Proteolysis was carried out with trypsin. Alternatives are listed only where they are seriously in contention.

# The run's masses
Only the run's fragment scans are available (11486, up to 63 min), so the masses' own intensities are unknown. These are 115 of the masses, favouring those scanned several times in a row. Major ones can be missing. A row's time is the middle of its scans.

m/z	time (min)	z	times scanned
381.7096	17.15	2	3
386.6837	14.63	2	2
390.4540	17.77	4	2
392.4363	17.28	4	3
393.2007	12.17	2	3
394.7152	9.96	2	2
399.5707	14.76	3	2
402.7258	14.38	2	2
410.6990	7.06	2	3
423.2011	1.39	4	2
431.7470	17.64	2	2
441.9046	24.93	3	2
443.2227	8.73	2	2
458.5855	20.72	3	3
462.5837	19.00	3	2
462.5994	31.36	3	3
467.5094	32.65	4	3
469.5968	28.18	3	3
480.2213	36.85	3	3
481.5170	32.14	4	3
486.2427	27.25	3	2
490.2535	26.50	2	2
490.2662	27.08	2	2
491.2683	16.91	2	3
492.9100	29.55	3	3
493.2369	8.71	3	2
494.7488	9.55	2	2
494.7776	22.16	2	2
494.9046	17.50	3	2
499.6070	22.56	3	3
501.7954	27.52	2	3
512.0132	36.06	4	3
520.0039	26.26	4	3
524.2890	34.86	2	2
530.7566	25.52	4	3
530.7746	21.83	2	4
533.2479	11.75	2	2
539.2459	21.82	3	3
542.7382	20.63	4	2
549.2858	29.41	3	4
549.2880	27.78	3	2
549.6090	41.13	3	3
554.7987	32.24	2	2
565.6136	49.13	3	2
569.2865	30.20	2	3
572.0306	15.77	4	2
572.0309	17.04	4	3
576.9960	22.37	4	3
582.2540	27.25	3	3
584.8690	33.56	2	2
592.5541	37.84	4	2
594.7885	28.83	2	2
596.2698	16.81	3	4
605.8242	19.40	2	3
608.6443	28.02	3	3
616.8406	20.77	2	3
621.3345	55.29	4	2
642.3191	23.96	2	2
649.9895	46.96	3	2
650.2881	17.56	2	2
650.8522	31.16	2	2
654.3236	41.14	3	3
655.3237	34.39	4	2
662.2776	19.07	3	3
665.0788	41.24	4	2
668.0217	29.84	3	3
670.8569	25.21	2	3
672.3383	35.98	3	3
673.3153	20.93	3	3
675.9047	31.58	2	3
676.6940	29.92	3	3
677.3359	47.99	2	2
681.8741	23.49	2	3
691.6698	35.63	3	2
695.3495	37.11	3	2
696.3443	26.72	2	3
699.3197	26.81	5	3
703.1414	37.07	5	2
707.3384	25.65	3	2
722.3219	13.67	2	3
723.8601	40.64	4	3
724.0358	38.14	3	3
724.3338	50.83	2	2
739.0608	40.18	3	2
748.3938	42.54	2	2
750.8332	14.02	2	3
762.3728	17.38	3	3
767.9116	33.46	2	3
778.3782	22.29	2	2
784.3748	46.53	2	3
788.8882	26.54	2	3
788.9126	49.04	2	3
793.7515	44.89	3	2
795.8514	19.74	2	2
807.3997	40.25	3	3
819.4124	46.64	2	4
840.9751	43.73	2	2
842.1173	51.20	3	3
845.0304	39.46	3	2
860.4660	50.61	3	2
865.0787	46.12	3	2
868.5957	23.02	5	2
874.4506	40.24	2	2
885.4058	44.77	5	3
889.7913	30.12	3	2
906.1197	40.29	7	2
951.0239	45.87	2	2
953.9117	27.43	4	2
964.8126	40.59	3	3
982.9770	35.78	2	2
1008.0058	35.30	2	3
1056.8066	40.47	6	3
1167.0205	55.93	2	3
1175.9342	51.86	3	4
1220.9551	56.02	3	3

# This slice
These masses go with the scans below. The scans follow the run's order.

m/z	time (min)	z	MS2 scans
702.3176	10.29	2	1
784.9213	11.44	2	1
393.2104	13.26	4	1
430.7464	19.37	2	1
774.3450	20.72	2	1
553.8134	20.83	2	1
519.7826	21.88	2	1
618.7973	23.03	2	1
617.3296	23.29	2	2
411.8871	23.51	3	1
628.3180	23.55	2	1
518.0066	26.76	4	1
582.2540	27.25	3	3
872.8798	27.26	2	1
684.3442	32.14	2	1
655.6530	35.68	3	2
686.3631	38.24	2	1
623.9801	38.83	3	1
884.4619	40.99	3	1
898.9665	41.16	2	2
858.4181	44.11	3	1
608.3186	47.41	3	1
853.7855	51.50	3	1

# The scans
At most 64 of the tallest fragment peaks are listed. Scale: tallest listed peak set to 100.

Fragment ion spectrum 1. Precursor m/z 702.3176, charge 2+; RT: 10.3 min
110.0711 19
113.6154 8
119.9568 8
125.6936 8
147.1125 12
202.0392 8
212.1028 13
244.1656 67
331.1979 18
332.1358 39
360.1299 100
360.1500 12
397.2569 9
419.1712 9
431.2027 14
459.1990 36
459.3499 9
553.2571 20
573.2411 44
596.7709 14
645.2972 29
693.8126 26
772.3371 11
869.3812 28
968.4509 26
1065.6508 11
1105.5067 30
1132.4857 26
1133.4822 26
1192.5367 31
Proposed peptide: NPSHVNELC(cam)SPK with a sodium ion in place of a proton (+21.982 Da); the site is not settled
How sure: good
Interpreted peaks:
- immonium H, 110.07
- y1, 147.11
- b2, 212.10
- y2, 244.17
- y3, 331.20
- b4-17, 419.17
- y9^2+, 553.26
- y10^2+, 596.77
- y11^2+, 645.30
- precursor-17^2+, 693.81
- y7, 869.38
- y8, 968.45
- y9, 1105.51
- y10, 1192.54

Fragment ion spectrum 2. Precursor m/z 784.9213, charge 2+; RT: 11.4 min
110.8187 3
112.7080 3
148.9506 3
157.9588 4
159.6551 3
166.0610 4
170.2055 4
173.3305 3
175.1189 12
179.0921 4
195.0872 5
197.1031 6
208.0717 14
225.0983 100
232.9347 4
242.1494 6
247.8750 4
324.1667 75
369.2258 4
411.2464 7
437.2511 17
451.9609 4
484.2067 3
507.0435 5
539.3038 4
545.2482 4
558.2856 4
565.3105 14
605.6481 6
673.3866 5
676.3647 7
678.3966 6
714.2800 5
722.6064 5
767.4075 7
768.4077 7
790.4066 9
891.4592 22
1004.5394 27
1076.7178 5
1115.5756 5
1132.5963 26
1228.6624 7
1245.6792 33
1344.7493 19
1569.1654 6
Proposed peptide: SHVLQLTNHQVHR
How sure: firm
Interpreted peaks:
- y1, 175.12
- a2, 197.10
- b2, 225.10
- int(LQ), 242.15
- b3, 324.17
- y3, 411.25
- b4, 437.25
- y4, 539.30
- y9-17^2+, 558.29
- b5, 565.31
- y5, 676.36
- b6, 678.40
- y6, 790.41
- y7, 891.46
- y8, 1004.54
- y9-17, 1115.58
- y9, 1132.60
- y10-17, 1228.66
- y10, 1245.68
- y11, 1344.75

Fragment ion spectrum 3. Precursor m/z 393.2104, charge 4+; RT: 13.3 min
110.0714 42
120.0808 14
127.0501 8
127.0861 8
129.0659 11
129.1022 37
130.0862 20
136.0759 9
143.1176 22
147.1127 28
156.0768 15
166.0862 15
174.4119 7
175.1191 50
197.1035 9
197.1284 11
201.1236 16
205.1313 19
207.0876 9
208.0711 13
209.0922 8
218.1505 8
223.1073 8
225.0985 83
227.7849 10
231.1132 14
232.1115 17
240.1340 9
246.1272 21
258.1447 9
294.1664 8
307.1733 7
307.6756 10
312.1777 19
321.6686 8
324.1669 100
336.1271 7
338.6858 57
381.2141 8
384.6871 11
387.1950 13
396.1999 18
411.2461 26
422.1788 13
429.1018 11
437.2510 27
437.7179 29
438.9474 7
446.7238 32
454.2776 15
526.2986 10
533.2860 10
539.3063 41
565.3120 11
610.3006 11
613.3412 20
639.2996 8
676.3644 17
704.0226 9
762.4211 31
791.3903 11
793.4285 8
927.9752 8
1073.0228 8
Relative to scan 2, this peptide measures about 0.98 Da heavier. Shared peaks include scan 2's b2, b3, b4, b5, y1, y3, y4 and y5. Shifted by that mass: scan 2's y6 to 791.39.
Proposed peptide: SHVLQLTN(deam)HQVHR
How sure: firm
Interpreted peaks:
- immonium H, 110.07
- y1, 175.12
- a2, 197.10
- b2-18, 207.09
- b2, 225.10
- y2-18, 294.17
- y2, 312.18
- b3, 324.17
- y5^2+, 338.69
- y6^2+, 396.20
- y3, 411.25
- b4, 437.25
- y7-18^2+, 437.72
- y7^2+, 446.72
- y4, 539.31
- b5, 565.31
- y5, 676.36
- b7-17, 762.42
- y6, 791.39

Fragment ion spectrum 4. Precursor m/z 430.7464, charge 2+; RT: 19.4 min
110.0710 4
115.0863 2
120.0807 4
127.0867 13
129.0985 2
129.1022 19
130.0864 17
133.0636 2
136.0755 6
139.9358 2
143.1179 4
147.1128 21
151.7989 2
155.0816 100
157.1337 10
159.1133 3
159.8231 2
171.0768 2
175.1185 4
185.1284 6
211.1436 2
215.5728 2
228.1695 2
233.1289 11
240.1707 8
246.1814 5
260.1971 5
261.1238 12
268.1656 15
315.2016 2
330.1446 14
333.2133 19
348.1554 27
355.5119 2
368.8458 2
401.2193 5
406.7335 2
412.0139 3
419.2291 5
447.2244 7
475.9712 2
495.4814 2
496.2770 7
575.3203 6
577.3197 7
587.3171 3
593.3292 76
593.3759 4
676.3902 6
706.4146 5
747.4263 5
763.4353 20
Proposed peptide: PGIPYSVK
How sure: firm
Interpreted peaks:
- a2, 127.09
- y1-18, 129.10
- y1-17, 130.09
- immonium Y, 136.08
- y1, 147.11
- b2, 155.08
- int(IP), 211.14
- y2-18, 228.17
- int(PY-28), 233.13
- a3, 240.17
- y2, 246.18
- int(PY), 261.12
- b3, 268.17
- y3-18, 315.20
- int(PYS-18), 330.14
- y3, 333.21
- int(PYS), 348.16
- int(PYSV), 447.22
- y4, 496.28
- y5-18, 575.32
- y5, 593.33
- y6, 706.41
- y7, 763.44

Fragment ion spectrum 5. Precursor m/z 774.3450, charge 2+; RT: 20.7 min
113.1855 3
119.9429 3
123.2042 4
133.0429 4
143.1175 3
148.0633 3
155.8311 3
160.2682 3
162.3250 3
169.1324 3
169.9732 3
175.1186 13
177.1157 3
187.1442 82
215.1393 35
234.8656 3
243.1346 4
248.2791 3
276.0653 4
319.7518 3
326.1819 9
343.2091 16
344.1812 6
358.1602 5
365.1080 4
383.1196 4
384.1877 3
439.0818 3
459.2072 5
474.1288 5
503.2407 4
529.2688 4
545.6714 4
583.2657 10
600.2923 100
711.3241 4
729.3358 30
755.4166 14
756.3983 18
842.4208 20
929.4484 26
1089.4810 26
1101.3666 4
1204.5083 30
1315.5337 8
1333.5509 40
Proposed peptide: TLEDC(cam)SLEPC(cam)PAR
How sure: firm
Interpreted peaks:
- immonium C(cam), 133.04
- y1, 175.12
- a2, 187.14
- b2, 215.14
- int(LE), 243.13
- int(DC(cam)), 276.07
- y3-17, 326.18
- y3, 343.21
- b3, 344.18
- int(LED), 358.16
- b4, 459.21
- y4, 503.24
- y5-17, 583.27
- y5, 600.29
- y6-18, 711.32
- y6, 729.34
- y7, 842.42
- y8, 929.45
- y9, 1089.48
- y10, 1204.51
- y11-18, 1315.53
- y11, 1333.55

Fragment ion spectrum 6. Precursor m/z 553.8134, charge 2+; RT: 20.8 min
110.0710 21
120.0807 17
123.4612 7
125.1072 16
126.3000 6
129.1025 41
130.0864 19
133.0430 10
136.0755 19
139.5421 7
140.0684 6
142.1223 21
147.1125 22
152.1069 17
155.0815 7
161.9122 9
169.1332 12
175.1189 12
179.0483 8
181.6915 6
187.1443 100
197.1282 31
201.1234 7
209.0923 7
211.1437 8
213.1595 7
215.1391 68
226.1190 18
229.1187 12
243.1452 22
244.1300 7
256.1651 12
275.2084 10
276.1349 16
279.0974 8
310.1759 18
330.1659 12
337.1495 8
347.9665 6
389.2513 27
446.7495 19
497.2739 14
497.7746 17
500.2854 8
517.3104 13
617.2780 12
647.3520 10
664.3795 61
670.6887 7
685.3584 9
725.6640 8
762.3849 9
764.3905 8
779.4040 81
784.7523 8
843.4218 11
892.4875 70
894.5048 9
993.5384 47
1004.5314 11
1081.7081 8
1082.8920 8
Proposed peptide: LTLDFQNKK
How sure: firm
Interpreted peaks:
- immonium F, 120.08
- y1-18, 129.10
- y1-17, 130.09
- y1, 147.11
- a2, 187.14
- b2-18, 197.13
- int(LD-28), 201.12
- b2, 215.14
- int(LD), 229.12
- int(NK), 243.15
- y2, 275.21
- int(FQ), 276.13
- int(TLD), 330.17
- y3, 389.25
- y7^2+, 446.75
- y8^2+, 497.27
- y4-17, 500.29
- y4, 517.31
- y5-17, 647.35
- y5, 664.38
- y6-17, 762.38
- y6, 779.40
- y7, 892.49
- y8, 993.54

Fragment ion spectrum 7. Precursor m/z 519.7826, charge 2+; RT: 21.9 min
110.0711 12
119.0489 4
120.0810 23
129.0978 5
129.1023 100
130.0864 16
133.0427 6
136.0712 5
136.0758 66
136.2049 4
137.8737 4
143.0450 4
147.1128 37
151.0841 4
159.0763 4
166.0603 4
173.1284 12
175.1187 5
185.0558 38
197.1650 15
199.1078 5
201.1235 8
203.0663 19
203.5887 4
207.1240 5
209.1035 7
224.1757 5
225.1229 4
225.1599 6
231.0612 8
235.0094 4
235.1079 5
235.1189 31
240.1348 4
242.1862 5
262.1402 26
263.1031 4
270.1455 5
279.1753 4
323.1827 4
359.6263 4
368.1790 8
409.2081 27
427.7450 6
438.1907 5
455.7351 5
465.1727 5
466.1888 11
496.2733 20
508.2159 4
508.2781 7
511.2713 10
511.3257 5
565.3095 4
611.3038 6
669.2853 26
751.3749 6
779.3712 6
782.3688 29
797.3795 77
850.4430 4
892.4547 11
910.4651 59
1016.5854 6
Proposed peptide: KIWDVVEK, carrying a sodium ion in place of a proton (+21.982 Da) at an undetermined site
How sure: good
Interpreted peaks:
- y1-18, 129.10
- y1-17, 130.09
- y1, 147.11
- b2-18, 224.18
- b2-17, 225.16
- b2, 242.19
- y7^2+, 455.74
- y4, 496.27
- precursor-17^2+, 511.27
- y5, 611.30
- y6-18, 779.37
- y6, 797.38
- b7, 892.45
- y7, 910.47

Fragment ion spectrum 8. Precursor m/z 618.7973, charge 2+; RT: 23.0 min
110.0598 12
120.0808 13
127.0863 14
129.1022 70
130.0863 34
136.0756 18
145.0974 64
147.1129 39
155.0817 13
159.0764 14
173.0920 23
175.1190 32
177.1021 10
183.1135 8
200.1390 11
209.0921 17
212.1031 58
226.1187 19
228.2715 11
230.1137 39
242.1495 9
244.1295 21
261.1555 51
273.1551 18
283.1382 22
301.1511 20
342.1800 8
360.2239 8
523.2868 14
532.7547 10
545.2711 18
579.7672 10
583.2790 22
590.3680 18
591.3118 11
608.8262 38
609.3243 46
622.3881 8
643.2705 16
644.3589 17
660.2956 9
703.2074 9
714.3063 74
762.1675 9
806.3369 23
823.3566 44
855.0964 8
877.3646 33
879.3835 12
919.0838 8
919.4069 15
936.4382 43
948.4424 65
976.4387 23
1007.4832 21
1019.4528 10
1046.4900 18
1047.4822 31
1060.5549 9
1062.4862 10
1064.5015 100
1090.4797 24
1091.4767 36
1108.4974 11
Proposed peptide: ATGALYDYVNK and a sodium ion in place of a proton (+21.982 Da), position not fixed by the fragments
How sure: good
Interpreted peaks:
- y1-18, 129.10
- y1-17, 130.09
- immonium Y, 136.08
- a2, 145.10
- y1, 147.11
- b2-18, 155.08
- int(TG), 159.08
- b2, 173.09
- b3-18, 212.10
- b3, 230.11
- int(GAL), 242.15
- y2-17, 244.13
- y2, 261.16
- a4, 273.16
- b4-18, 283.14
- b4, 301.15
- y3, 360.22
- y4, 523.29
- y9^2+, 532.75
- y10^2+, 583.28
- y5-17, 643.27
- y5, 660.30
- b7, 714.31
- y6-17, 806.34
- y6, 823.36
- b8, 877.36
- y7, 936.44
- a9, 948.44
- b9, 976.44
- y8, 1007.48
- y9-18, 1046.49
- y9-17, 1047.48
- a10, 1062.49
- y9, 1064.50
- b10, 1090.48

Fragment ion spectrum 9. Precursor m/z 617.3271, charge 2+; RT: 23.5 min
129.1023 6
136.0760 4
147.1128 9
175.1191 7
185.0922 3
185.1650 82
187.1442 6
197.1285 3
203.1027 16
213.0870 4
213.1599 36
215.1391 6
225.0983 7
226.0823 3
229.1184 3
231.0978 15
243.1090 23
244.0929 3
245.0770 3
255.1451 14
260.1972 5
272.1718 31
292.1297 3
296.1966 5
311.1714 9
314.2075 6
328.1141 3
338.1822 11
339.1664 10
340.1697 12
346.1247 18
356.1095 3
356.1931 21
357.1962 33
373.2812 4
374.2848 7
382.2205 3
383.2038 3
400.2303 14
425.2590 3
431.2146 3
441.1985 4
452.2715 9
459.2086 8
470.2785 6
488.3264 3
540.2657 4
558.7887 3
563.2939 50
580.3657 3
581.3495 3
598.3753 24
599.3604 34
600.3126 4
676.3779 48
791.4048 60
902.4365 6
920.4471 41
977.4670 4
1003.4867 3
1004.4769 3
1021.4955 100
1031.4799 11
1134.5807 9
Proposed peptide: VLTEDIYQPR
How sure: firm
Interpreted peaks:
- immonium Y, 136.08
- y1, 175.12
- a2, 185.17
- int(LT-28), 187.14
- int(LT-18), 197.13
- int(TE-28), 203.10
- int(TE-18), 213.09
- b2, 213.16
- int(LT), 215.14
- int(DI), 229.12
- int(TE), 231.10
- int(ED), 245.08
- y2-17, 255.15
- y2, 272.17
- int(YQ), 292.13
- b3-18, 296.20
- b3, 314.21
- int(TED-18), 328.11
- int(TED), 346.12
- y3-18, 382.22
- y3-17, 383.20
- y3, 400.23
- int(LTED), 459.21
- b5-18, 540.27
- y9-18^2+, 558.79
- y4, 563.29
- y5, 676.38
- y6, 791.40
- y7-18, 902.44
- y7, 920.45
- y8-18, 1003.49
- y8-17, 1004.48
- y8, 1021.50
- y9, 1134.58

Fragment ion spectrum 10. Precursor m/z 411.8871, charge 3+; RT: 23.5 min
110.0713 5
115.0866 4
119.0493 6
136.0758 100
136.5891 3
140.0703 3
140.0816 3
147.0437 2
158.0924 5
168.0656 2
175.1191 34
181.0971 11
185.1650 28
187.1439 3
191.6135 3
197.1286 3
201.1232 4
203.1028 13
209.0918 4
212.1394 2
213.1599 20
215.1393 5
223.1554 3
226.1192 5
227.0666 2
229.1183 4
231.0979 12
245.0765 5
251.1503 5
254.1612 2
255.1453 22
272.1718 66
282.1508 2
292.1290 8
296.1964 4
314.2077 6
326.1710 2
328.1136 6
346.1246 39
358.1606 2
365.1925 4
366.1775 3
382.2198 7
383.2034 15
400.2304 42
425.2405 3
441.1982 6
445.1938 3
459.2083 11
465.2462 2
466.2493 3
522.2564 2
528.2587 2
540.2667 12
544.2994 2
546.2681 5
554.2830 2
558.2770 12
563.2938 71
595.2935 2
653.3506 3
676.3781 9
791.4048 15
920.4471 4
The same neutral mass as scan 9, at another charge and at about the same time. The peaks in common include that scan's b3, y1, y2, y3, y4, y5, y6 and y7.
Proposed peptide: VLTEDIYQPR
How sure: firm
Interpreted peaks:
- immonium Y, 136.08
- y2^2+, 136.59
- y1-17, 158.09
- y1, 175.12
- a2, 185.17
- int(LT-28), 187.14
- int(LT-18), 197.13
- int(DI-28), 201.12
- int(TE-28), 203.10
- b2, 213.16
- int(LT), 215.14
- int(QP), 226.12
- int(ED-18), 227.07
- int(DI), 229.12
- int(TE), 231.10
- int(ED), 245.08
- y2-18, 254.16
- y2-17, 255.15
- y2, 272.17
- y4^2+, 282.15
- int(YQ), 292.13
- b3-18, 296.20
- b3, 314.21
- int(TED-18), 328.11
- int(TED), 346.12
- int(EDI), 358.16
- y3-18, 382.22
- y3-17, 383.20
- y3, 400.23
- b4-18, 425.24
- int(LTED), 459.21
- b5-18, 540.27
- y4-17, 546.27
- b5, 558.28
- y4, 563.29
- b6-18, 653.35
- y5, 676.38
- y6, 791.40
- y7, 920.45

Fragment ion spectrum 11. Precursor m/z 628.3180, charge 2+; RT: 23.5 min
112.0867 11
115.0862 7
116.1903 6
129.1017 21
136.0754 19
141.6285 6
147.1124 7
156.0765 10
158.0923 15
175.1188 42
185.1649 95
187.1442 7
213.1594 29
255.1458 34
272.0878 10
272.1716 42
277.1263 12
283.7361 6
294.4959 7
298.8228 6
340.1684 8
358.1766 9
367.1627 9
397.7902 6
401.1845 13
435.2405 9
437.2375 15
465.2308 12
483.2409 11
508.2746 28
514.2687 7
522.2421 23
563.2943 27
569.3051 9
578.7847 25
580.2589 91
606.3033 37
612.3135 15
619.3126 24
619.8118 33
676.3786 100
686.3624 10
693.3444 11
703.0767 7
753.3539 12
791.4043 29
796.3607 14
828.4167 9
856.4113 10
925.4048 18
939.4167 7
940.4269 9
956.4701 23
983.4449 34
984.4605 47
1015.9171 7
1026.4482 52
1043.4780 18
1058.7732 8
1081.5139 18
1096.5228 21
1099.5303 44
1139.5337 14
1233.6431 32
Compared with scan 9, this peptide measures about 21.98 Da heavier. Shared peaks include that scan's b2, y1, y2, y4, y5 and y6. Moved by the same mass: scan 9's y8 to 1043.48.
Proposed peptide: VLTEDIYQPR + a sodium ion in place of a proton (+21.982 Da) (site open)
How sure: good
Interpreted peaks:
- immonium R-17, 112.09
- immonium Y, 136.08
- y1-17, 158.09
- y1, 175.12
- a2, 185.16
- b2, 213.16
- y2-17, 255.15
- y2, 272.17
- a4, 437.24
- b4, 465.23
- y8^2+, 522.24
- y4, 563.29
- y9^2+, 578.78
- b5, 580.26
- precursor-18^2+, 619.31
- precursor-18^2+ isotope, 619.81
- y5, 676.38
- b6, 693.34
- y6, 791.40
- a7, 828.42
- b7, 856.41
- y7-17, 925.40
- a8, 956.47
- b8, 984.46
- y8-17, 1026.45
- y8, 1043.48
- b9, 1081.51
- y9-17, 1139.53

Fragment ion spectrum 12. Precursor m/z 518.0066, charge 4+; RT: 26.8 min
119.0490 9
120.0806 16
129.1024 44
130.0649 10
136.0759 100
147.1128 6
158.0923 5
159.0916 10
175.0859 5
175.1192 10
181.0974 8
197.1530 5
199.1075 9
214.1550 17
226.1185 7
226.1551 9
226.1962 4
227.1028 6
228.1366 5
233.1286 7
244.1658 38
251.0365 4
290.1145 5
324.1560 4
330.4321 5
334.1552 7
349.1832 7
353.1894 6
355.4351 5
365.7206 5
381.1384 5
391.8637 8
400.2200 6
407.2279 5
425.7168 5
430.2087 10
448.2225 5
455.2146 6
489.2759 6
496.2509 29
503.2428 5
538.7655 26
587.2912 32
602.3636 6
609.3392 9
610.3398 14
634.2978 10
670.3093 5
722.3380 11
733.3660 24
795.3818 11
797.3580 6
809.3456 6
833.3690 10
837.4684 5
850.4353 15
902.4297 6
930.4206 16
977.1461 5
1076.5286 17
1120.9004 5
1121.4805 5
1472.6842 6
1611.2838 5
Proposed peptide: GDKFWVYPPEKGEEYPK
How sure: firm
Interpreted peaks:
- immonium F, 120.08
- y1-18, 129.10
- immonium Y, 136.08
- y1, 147.11
- immonium W, 159.09
- int(PE-28), 199.11
- y2-18, 226.16
- int(PE), 227.10
- y2, 244.17
- y5-18^2+, 324.16
- int(FW), 334.16
- y10^3+, 391.86
- y3, 407.23
- y7^2+, 425.72
- b4-18, 430.21
- b4, 448.22
- y9^2+, 538.77
- y10^2+, 587.29
- b5, 634.30
- y6, 722.34
- b6, 733.37
- y7, 850.44
- y9, 1076.53

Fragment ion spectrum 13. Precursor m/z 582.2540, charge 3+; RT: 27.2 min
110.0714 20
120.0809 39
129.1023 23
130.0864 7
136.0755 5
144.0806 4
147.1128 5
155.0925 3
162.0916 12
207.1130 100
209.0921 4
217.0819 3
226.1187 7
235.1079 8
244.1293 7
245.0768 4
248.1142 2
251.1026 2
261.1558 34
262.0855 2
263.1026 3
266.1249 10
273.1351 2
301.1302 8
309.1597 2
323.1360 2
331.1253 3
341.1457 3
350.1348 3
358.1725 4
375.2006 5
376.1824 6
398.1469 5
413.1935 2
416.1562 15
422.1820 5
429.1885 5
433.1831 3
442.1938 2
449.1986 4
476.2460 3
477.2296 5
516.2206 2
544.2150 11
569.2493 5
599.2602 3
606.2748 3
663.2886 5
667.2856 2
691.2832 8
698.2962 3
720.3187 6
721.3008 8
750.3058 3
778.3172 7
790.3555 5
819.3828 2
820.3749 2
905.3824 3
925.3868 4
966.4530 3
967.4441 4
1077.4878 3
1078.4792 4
Proposed peptide: SFDYHQFVDETNDK
How sure: good
Interpreted peaks:
- immonium H, 110.07
- immonium F, 120.08
- y1-18, 129.10
- y1-17, 130.09
- immonium Y, 136.08
- y1, 147.11
- a2, 207.11
- int(DE-28), 217.08
- b2, 235.11
- y2-18, 244.13
- int(DE), 245.08
- int(FD), 263.10
- int(HQ), 266.12
- int(YH-28), 273.14
- int(YH), 301.13
- int(TND), 331.13
- b3, 350.13
- y3-18, 358.17
- int(QFV), 375.20
- y3, 376.18
- int(HQF), 413.19
- int(DYH), 416.16
- int(YHQ), 429.19
- y4, 477.23
- int(DYHQ), 544.22
- y5, 606.27
- y6, 721.30
- b6, 778.32
- y7, 820.37
- b7, 925.39
- y8, 967.44
- y9-18, 1077.49
- y9-17, 1078.48

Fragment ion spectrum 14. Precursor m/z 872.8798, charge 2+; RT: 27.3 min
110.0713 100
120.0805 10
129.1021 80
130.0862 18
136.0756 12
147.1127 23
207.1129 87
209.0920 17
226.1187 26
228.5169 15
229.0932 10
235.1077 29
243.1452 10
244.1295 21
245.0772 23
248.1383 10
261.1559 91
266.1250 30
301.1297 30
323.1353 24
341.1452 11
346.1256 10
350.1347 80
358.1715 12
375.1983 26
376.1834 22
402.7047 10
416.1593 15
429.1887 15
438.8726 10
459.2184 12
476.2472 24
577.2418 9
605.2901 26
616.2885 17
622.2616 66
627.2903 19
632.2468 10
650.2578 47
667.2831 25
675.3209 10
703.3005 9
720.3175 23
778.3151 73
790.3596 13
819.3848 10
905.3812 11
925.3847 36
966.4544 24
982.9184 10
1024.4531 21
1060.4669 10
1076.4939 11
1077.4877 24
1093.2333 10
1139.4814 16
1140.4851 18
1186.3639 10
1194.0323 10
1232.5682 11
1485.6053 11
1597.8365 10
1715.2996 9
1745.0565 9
Proposed peptide: SFDYHQFVDETNNK picked at isotope +1
How sure: good
Interpreted peaks:
- immonium H, 110.07
- immonium F, 120.08
- y1-18, 129.10
- y1-17, 130.09
- immonium Y, 136.08
- y1, 147.11
- a2, 207.11
- int(NN), 229.09
- b2, 235.11
- y2-18, 243.15
- y2-17, 244.13
- int(DE), 245.08
- y2, 261.16
- int(HQ), 266.13
- int(YH), 301.13
- int(DET), 346.13
- b3, 350.13
- y3-17, 358.17
- y3, 375.20
- int(DYH), 416.16
- int(YHQ), 429.19
- y4-17, 459.22
- y4, 476.25
- y5, 605.29
- y10^2+, 616.29
- a5, 622.26
- b5-18, 632.25
- b5, 650.26
- y6, 720.32
- b6, 778.32
- y7, 819.38
- b7, 925.38
- y8, 966.45
- b8, 1024.45
- y9-18, 1076.49
- y9-17, 1077.49
- b9, 1139.48
- b9 isotope, 1140.49

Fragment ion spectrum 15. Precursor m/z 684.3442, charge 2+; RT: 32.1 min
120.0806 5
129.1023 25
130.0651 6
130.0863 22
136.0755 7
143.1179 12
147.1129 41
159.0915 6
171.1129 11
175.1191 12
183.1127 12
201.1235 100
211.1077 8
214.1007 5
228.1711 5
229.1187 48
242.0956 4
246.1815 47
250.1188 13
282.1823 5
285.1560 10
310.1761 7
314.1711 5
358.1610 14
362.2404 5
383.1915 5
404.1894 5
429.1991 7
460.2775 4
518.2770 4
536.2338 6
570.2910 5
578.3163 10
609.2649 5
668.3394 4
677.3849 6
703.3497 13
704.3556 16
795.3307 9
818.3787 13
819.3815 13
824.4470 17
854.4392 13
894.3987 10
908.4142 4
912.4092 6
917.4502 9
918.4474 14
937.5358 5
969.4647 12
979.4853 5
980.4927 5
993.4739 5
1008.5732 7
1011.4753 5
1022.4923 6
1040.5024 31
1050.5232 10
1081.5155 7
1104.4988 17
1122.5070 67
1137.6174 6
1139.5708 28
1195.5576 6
Proposed peptide: EVVADSVWVDVK, carrying a sodium ion in place of a proton (+21.982 Da) at an undetermined site
How sure: good
Interpreted peaks:
- y1-18, 129.10
- y1-17, 130.09
- int(VA-28), 143.12
- y1, 147.11
- immonium W, 159.09
- int(VA), 171.11
- a2, 201.12
- b2-18, 211.11
- y2-18, 228.17
- b2, 229.12
- y2, 246.18
- b3-18, 310.18
- y3, 383.19
- y10^2+, 570.29
- y5, 668.34
- y7, 854.44
- y8, 969.46
- y9-18, 1022.49
- y9, 1040.50
- b10-18, 1104.50
- b10, 1122.51
- y10, 1139.57

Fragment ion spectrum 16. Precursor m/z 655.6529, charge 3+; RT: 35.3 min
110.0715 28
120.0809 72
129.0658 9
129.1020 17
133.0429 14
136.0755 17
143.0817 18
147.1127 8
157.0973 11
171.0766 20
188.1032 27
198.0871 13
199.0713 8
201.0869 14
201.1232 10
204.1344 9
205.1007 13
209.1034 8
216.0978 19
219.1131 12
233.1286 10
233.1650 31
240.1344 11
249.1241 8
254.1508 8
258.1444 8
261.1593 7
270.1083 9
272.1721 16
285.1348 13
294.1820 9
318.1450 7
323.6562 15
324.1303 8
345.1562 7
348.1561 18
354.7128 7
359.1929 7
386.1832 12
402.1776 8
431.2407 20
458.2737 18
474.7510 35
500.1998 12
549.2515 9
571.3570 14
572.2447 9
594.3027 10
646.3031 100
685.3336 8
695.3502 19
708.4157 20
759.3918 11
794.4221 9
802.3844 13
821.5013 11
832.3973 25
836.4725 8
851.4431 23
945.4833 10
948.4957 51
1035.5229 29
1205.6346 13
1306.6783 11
Proposed peptide: LFTFHADIC(cam)TLPD(cam)TEK
How sure: fair
Interpreted peaks:
- immonium H, 110.07
- immonium F, 120.08
- y1-18, 129.10
- immonium C(cam), 133.04
- y1, 147.11
- a2, 233.17
- y2-18, 258.14
- b2, 261.16
- y5^2+, 323.66
- int(HAD), 324.13
- b6^2+, 359.19
- int(TFH), 386.18
- int(PD(cam)TE), 500.20
- y4, 549.25
- y5, 646.30
- y6, 759.39
- y13^2+, 802.38
- b7, 832.40
- b8, 945.48

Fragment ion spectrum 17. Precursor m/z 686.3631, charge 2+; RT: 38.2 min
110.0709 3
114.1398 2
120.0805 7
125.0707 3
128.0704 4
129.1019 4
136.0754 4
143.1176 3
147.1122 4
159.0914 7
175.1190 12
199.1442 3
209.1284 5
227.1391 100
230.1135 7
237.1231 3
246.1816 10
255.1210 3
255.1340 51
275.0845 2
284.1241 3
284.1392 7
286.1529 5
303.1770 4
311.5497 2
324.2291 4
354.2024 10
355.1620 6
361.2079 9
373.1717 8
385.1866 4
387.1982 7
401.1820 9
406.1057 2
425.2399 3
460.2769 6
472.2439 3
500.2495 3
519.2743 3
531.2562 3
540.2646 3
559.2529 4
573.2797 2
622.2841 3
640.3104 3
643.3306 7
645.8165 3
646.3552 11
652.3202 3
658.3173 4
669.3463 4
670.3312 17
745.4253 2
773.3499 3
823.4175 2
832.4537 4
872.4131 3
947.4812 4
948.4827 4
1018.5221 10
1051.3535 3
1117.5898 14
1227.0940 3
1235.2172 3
Proposed peptide: (+26)-EVVADSVWVDVK
How sure: good
Interpreted peaks:
- a1, 128.07
- y1-18, 129.10
- y1, 147.11
- immonium W, 159.09
- int(VV), 199.14
- a2, 227.14
- b2-18, 237.12
- y2, 246.18
- b2, 255.13
- int(VW), 286.15
- b3, 354.20
- y3, 361.21
- int(VADS), 373.17
- int(WVD), 401.18
- b4, 425.24
- y4, 460.28
- int(VWVD), 500.25
- b5, 540.26
- y5, 646.36
- y6, 745.43
- y7, 832.45
- y8, 947.48
- y8 isotope, 948.48
- y9, 1018.52
- y10, 1117.59

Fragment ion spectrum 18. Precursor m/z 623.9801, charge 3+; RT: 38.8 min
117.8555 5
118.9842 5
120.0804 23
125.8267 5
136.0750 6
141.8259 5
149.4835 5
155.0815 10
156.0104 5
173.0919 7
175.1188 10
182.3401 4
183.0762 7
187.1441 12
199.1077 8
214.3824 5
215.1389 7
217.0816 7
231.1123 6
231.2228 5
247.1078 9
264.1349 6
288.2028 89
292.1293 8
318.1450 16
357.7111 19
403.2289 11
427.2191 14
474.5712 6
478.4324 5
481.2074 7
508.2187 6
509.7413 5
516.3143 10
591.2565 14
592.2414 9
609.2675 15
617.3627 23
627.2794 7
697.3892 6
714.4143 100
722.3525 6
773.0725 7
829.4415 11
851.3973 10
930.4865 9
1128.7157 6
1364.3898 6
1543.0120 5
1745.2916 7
Proposed peptide: QYSFTIEATDPTIDLR
How sure: firm
Interpreted peaks:
- immonium F, 120.08
- immonium Y, 136.08
- int(AT-18), 155.08
- int(AT), 173.09
- y1, 175.12
- int(TI-28), 187.14
- int(PT), 199.11
- int(TI), 215.14
- int(TD), 217.08
- a2, 264.13
- y2, 288.20
- b2, 292.13
- y6^2+, 357.71
- y3, 403.23
- int(DPTI), 427.22
- b4-18, 508.22
- y4, 516.31
- b5-18, 609.27
- y5, 617.36
- b5, 627.28
- y6-17, 697.39
- y6, 714.41
- b6-18, 722.35
- y7, 829.44
- b7-18, 851.40
- y8, 930.49

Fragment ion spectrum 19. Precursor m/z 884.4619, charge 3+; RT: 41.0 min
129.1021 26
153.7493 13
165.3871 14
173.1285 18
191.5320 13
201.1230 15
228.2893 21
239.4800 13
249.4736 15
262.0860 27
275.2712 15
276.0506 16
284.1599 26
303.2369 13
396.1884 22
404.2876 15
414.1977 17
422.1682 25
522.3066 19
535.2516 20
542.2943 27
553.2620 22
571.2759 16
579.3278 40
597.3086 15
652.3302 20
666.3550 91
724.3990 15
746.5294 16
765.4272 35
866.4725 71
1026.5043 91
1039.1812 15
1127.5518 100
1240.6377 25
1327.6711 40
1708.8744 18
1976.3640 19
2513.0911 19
Proposed peptide: ESGPSLVKPSQTLSLTC(cam)TVSGFSLR
How sure: good
Interpreted peaks:
- int(SL-28), 173.13
- int(SL), 201.12
- int(TC(cam)), 262.09
- int(PSQT), 414.20
- y4, 522.31
- b6-18, 553.26
- b6, 571.28
- y5, 579.33
- b12-18^2+, 597.31
- b7-18, 652.33
- y6, 666.36
- y7, 765.43
- y8, 866.47
- y9, 1026.50
- y10, 1127.55
- y11, 1240.64
- y12, 1327.67

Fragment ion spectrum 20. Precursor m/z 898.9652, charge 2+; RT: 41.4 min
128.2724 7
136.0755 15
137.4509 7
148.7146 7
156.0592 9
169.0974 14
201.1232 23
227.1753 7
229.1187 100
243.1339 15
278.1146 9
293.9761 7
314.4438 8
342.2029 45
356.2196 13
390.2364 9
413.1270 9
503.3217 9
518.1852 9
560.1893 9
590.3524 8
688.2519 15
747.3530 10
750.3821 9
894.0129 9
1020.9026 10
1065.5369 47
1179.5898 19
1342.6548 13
Proposed peptide: VELLYNPAFC(cam)SLATAK
How sure: firm
Interpreted peaks:
- immonium Y, 136.08
- int(PA), 169.10
- a2, 201.12
- int(LL), 227.18
- b2, 229.12
- int(EL), 243.13
- int(YN), 278.11
- b3, 342.20
- int(ELL), 356.22
- y4, 390.24
- y5, 503.32
- y6, 590.35
- y7, 750.38
- y10, 1065.54
- y11, 1179.59
- y12, 1342.65

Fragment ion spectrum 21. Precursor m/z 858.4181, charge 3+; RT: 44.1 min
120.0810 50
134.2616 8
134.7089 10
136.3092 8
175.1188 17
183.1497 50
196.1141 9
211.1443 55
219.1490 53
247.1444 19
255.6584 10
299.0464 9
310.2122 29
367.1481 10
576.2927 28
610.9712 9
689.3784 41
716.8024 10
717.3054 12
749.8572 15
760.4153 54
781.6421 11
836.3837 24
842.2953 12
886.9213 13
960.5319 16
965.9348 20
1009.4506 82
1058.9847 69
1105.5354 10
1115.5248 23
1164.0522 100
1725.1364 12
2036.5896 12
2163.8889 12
Proposed peptide: VFPLVSC(cam)VSSPSDESTVALGC(cam)LAR plus a sodium ion in place of a proton (+21.982 Da), site not determined
How sure: tentative
Interpreted peaks:
- immonium F, 120.08
- y1, 175.12
- int(PL-28), 183.15
- int(PL), 211.14
- a2, 219.15
- b2, 247.14
- int(PLV), 310.21
- y5, 576.29
- y6, 689.38
- y7, 760.42
- y16^2+, 836.38
- y9, 960.53
- y18^2+, 965.93
- y19^2+, 1009.45
- y20^2+, 1058.98
- y21^2+, 1115.52
- y22^2+, 1164.05

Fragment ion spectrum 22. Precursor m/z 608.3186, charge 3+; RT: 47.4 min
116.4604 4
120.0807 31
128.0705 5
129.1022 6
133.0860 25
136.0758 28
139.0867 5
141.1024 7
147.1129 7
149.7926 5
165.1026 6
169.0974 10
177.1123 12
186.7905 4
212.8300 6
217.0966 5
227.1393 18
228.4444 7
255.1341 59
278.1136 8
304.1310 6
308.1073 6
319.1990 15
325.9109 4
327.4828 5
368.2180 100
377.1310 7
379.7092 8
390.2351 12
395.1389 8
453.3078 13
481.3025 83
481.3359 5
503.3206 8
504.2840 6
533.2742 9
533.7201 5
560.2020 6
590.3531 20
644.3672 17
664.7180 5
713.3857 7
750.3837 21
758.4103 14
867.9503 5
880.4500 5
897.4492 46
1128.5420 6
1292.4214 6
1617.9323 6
Compared with scan 20, the neutral mass is about 26.02 Da heavier. Recurring here: scan 20's y4, y5, y6 and y7. Shifted by that mass: scan 20's b2 to 255.13, b3 to 368.22.
Proposed peptide: (+26)-VELLYNPAFC(cam)SLATAK
How sure: good
Interpreted peaks:
- immonium F, 120.08
- y1-18, 129.10
- immonium Y, 136.08
- int(PA-28), 141.10
- y1, 147.11
- int(PA), 169.10
- a2, 227.14
- b2, 255.13
- int(YN), 278.11
- int(FC(cam)), 308.11
- y3, 319.20
- b3, 368.22
- int(FC(cam)S-18), 377.13
- y4, 390.24
- int(FC(cam)S), 395.14
- a4, 453.31
- b4, 481.30
- y5, 503.32
- int(LLYN), 504.28
- y10^2+, 533.27
- y6, 590.35
- b5, 644.37
- y7, 750.38
- b6, 758.41
- y8, 897.45

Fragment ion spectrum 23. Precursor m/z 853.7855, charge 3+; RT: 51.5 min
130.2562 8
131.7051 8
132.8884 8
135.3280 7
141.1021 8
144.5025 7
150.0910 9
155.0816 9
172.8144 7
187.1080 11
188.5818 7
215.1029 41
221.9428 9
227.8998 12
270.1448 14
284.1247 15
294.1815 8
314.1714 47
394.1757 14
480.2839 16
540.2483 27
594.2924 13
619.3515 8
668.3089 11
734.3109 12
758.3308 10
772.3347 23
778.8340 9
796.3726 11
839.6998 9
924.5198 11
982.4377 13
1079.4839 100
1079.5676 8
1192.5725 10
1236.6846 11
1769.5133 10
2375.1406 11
Proposed peptide: DVVLTQTPLSLSIIPGEMASISC(cam)K
How sure: good
Interpreted peaks:
- int(PG), 155.08
- a2, 187.11
- b2, 215.10
- int(PGE), 284.12
- b3, 314.17
- y3, 394.18
- y10^2+, 540.25
- y5, 594.29
- y7, 796.37
- y9, 982.44
- y10, 1079.48
- y11, 1192.57
- b12-18, 1236.68

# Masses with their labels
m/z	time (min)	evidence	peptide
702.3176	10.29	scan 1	NPSHVNELC(cam)SPK with a sodium ion in place of a proton (+21.982 Da); the site is not settled
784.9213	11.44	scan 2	SHVLQLTNHQVHR
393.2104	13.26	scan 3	SHVLQLTN(deam)HQVHR
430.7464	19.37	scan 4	PGIPYSVK
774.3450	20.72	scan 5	TLEDC(cam)SLEPC(cam)PAR
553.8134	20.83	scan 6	LTLDFQNKK
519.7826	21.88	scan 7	KIWDVVEK + a sodium ion in place of a proton (+21.982 Da) (site open)
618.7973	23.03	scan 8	ATGALYDYVNK with a sodium ion in place of a proton (+21.982 Da); the site is not settled
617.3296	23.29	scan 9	VLTEDIYQPR
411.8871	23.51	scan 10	VLTEDIYQPR
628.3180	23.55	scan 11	VLTEDIYQPR plus a sodium ion in place of a proton (+21.982 Da), site not determined
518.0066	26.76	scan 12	GDKFWVYPPEKGEEYPK
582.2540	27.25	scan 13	SFDYHQFVDETNDK
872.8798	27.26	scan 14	SFDYHQFVDETNNK picked at isotope +1
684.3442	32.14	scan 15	EVVADSVWVDVK plus a sodium ion in place of a proton (+21.982 Da), site not determined
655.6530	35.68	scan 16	LFTFHADIC(cam)TLPD(cam)TEK (uncertain)
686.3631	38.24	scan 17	(+26)-EVVADSVWVDVK
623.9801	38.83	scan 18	QYSFTIEATDPTIDLR
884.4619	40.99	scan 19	ESGPSLVKPSQTLSLTC(cam)TVSGFSLR
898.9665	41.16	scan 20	VELLYNPAFC(cam)SLATAK
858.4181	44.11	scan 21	VFPLVSC(cam)VSSPSDESTVALGC(cam)LAR, carrying a sodium ion in place of a proton (+21.982 Da) at an undetermined site (only a guess)
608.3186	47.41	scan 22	(+26)-VELLYNPAFC(cam)SLATAK
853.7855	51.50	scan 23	DVVLTQTPLSLSIIPGEMASISC(cam)K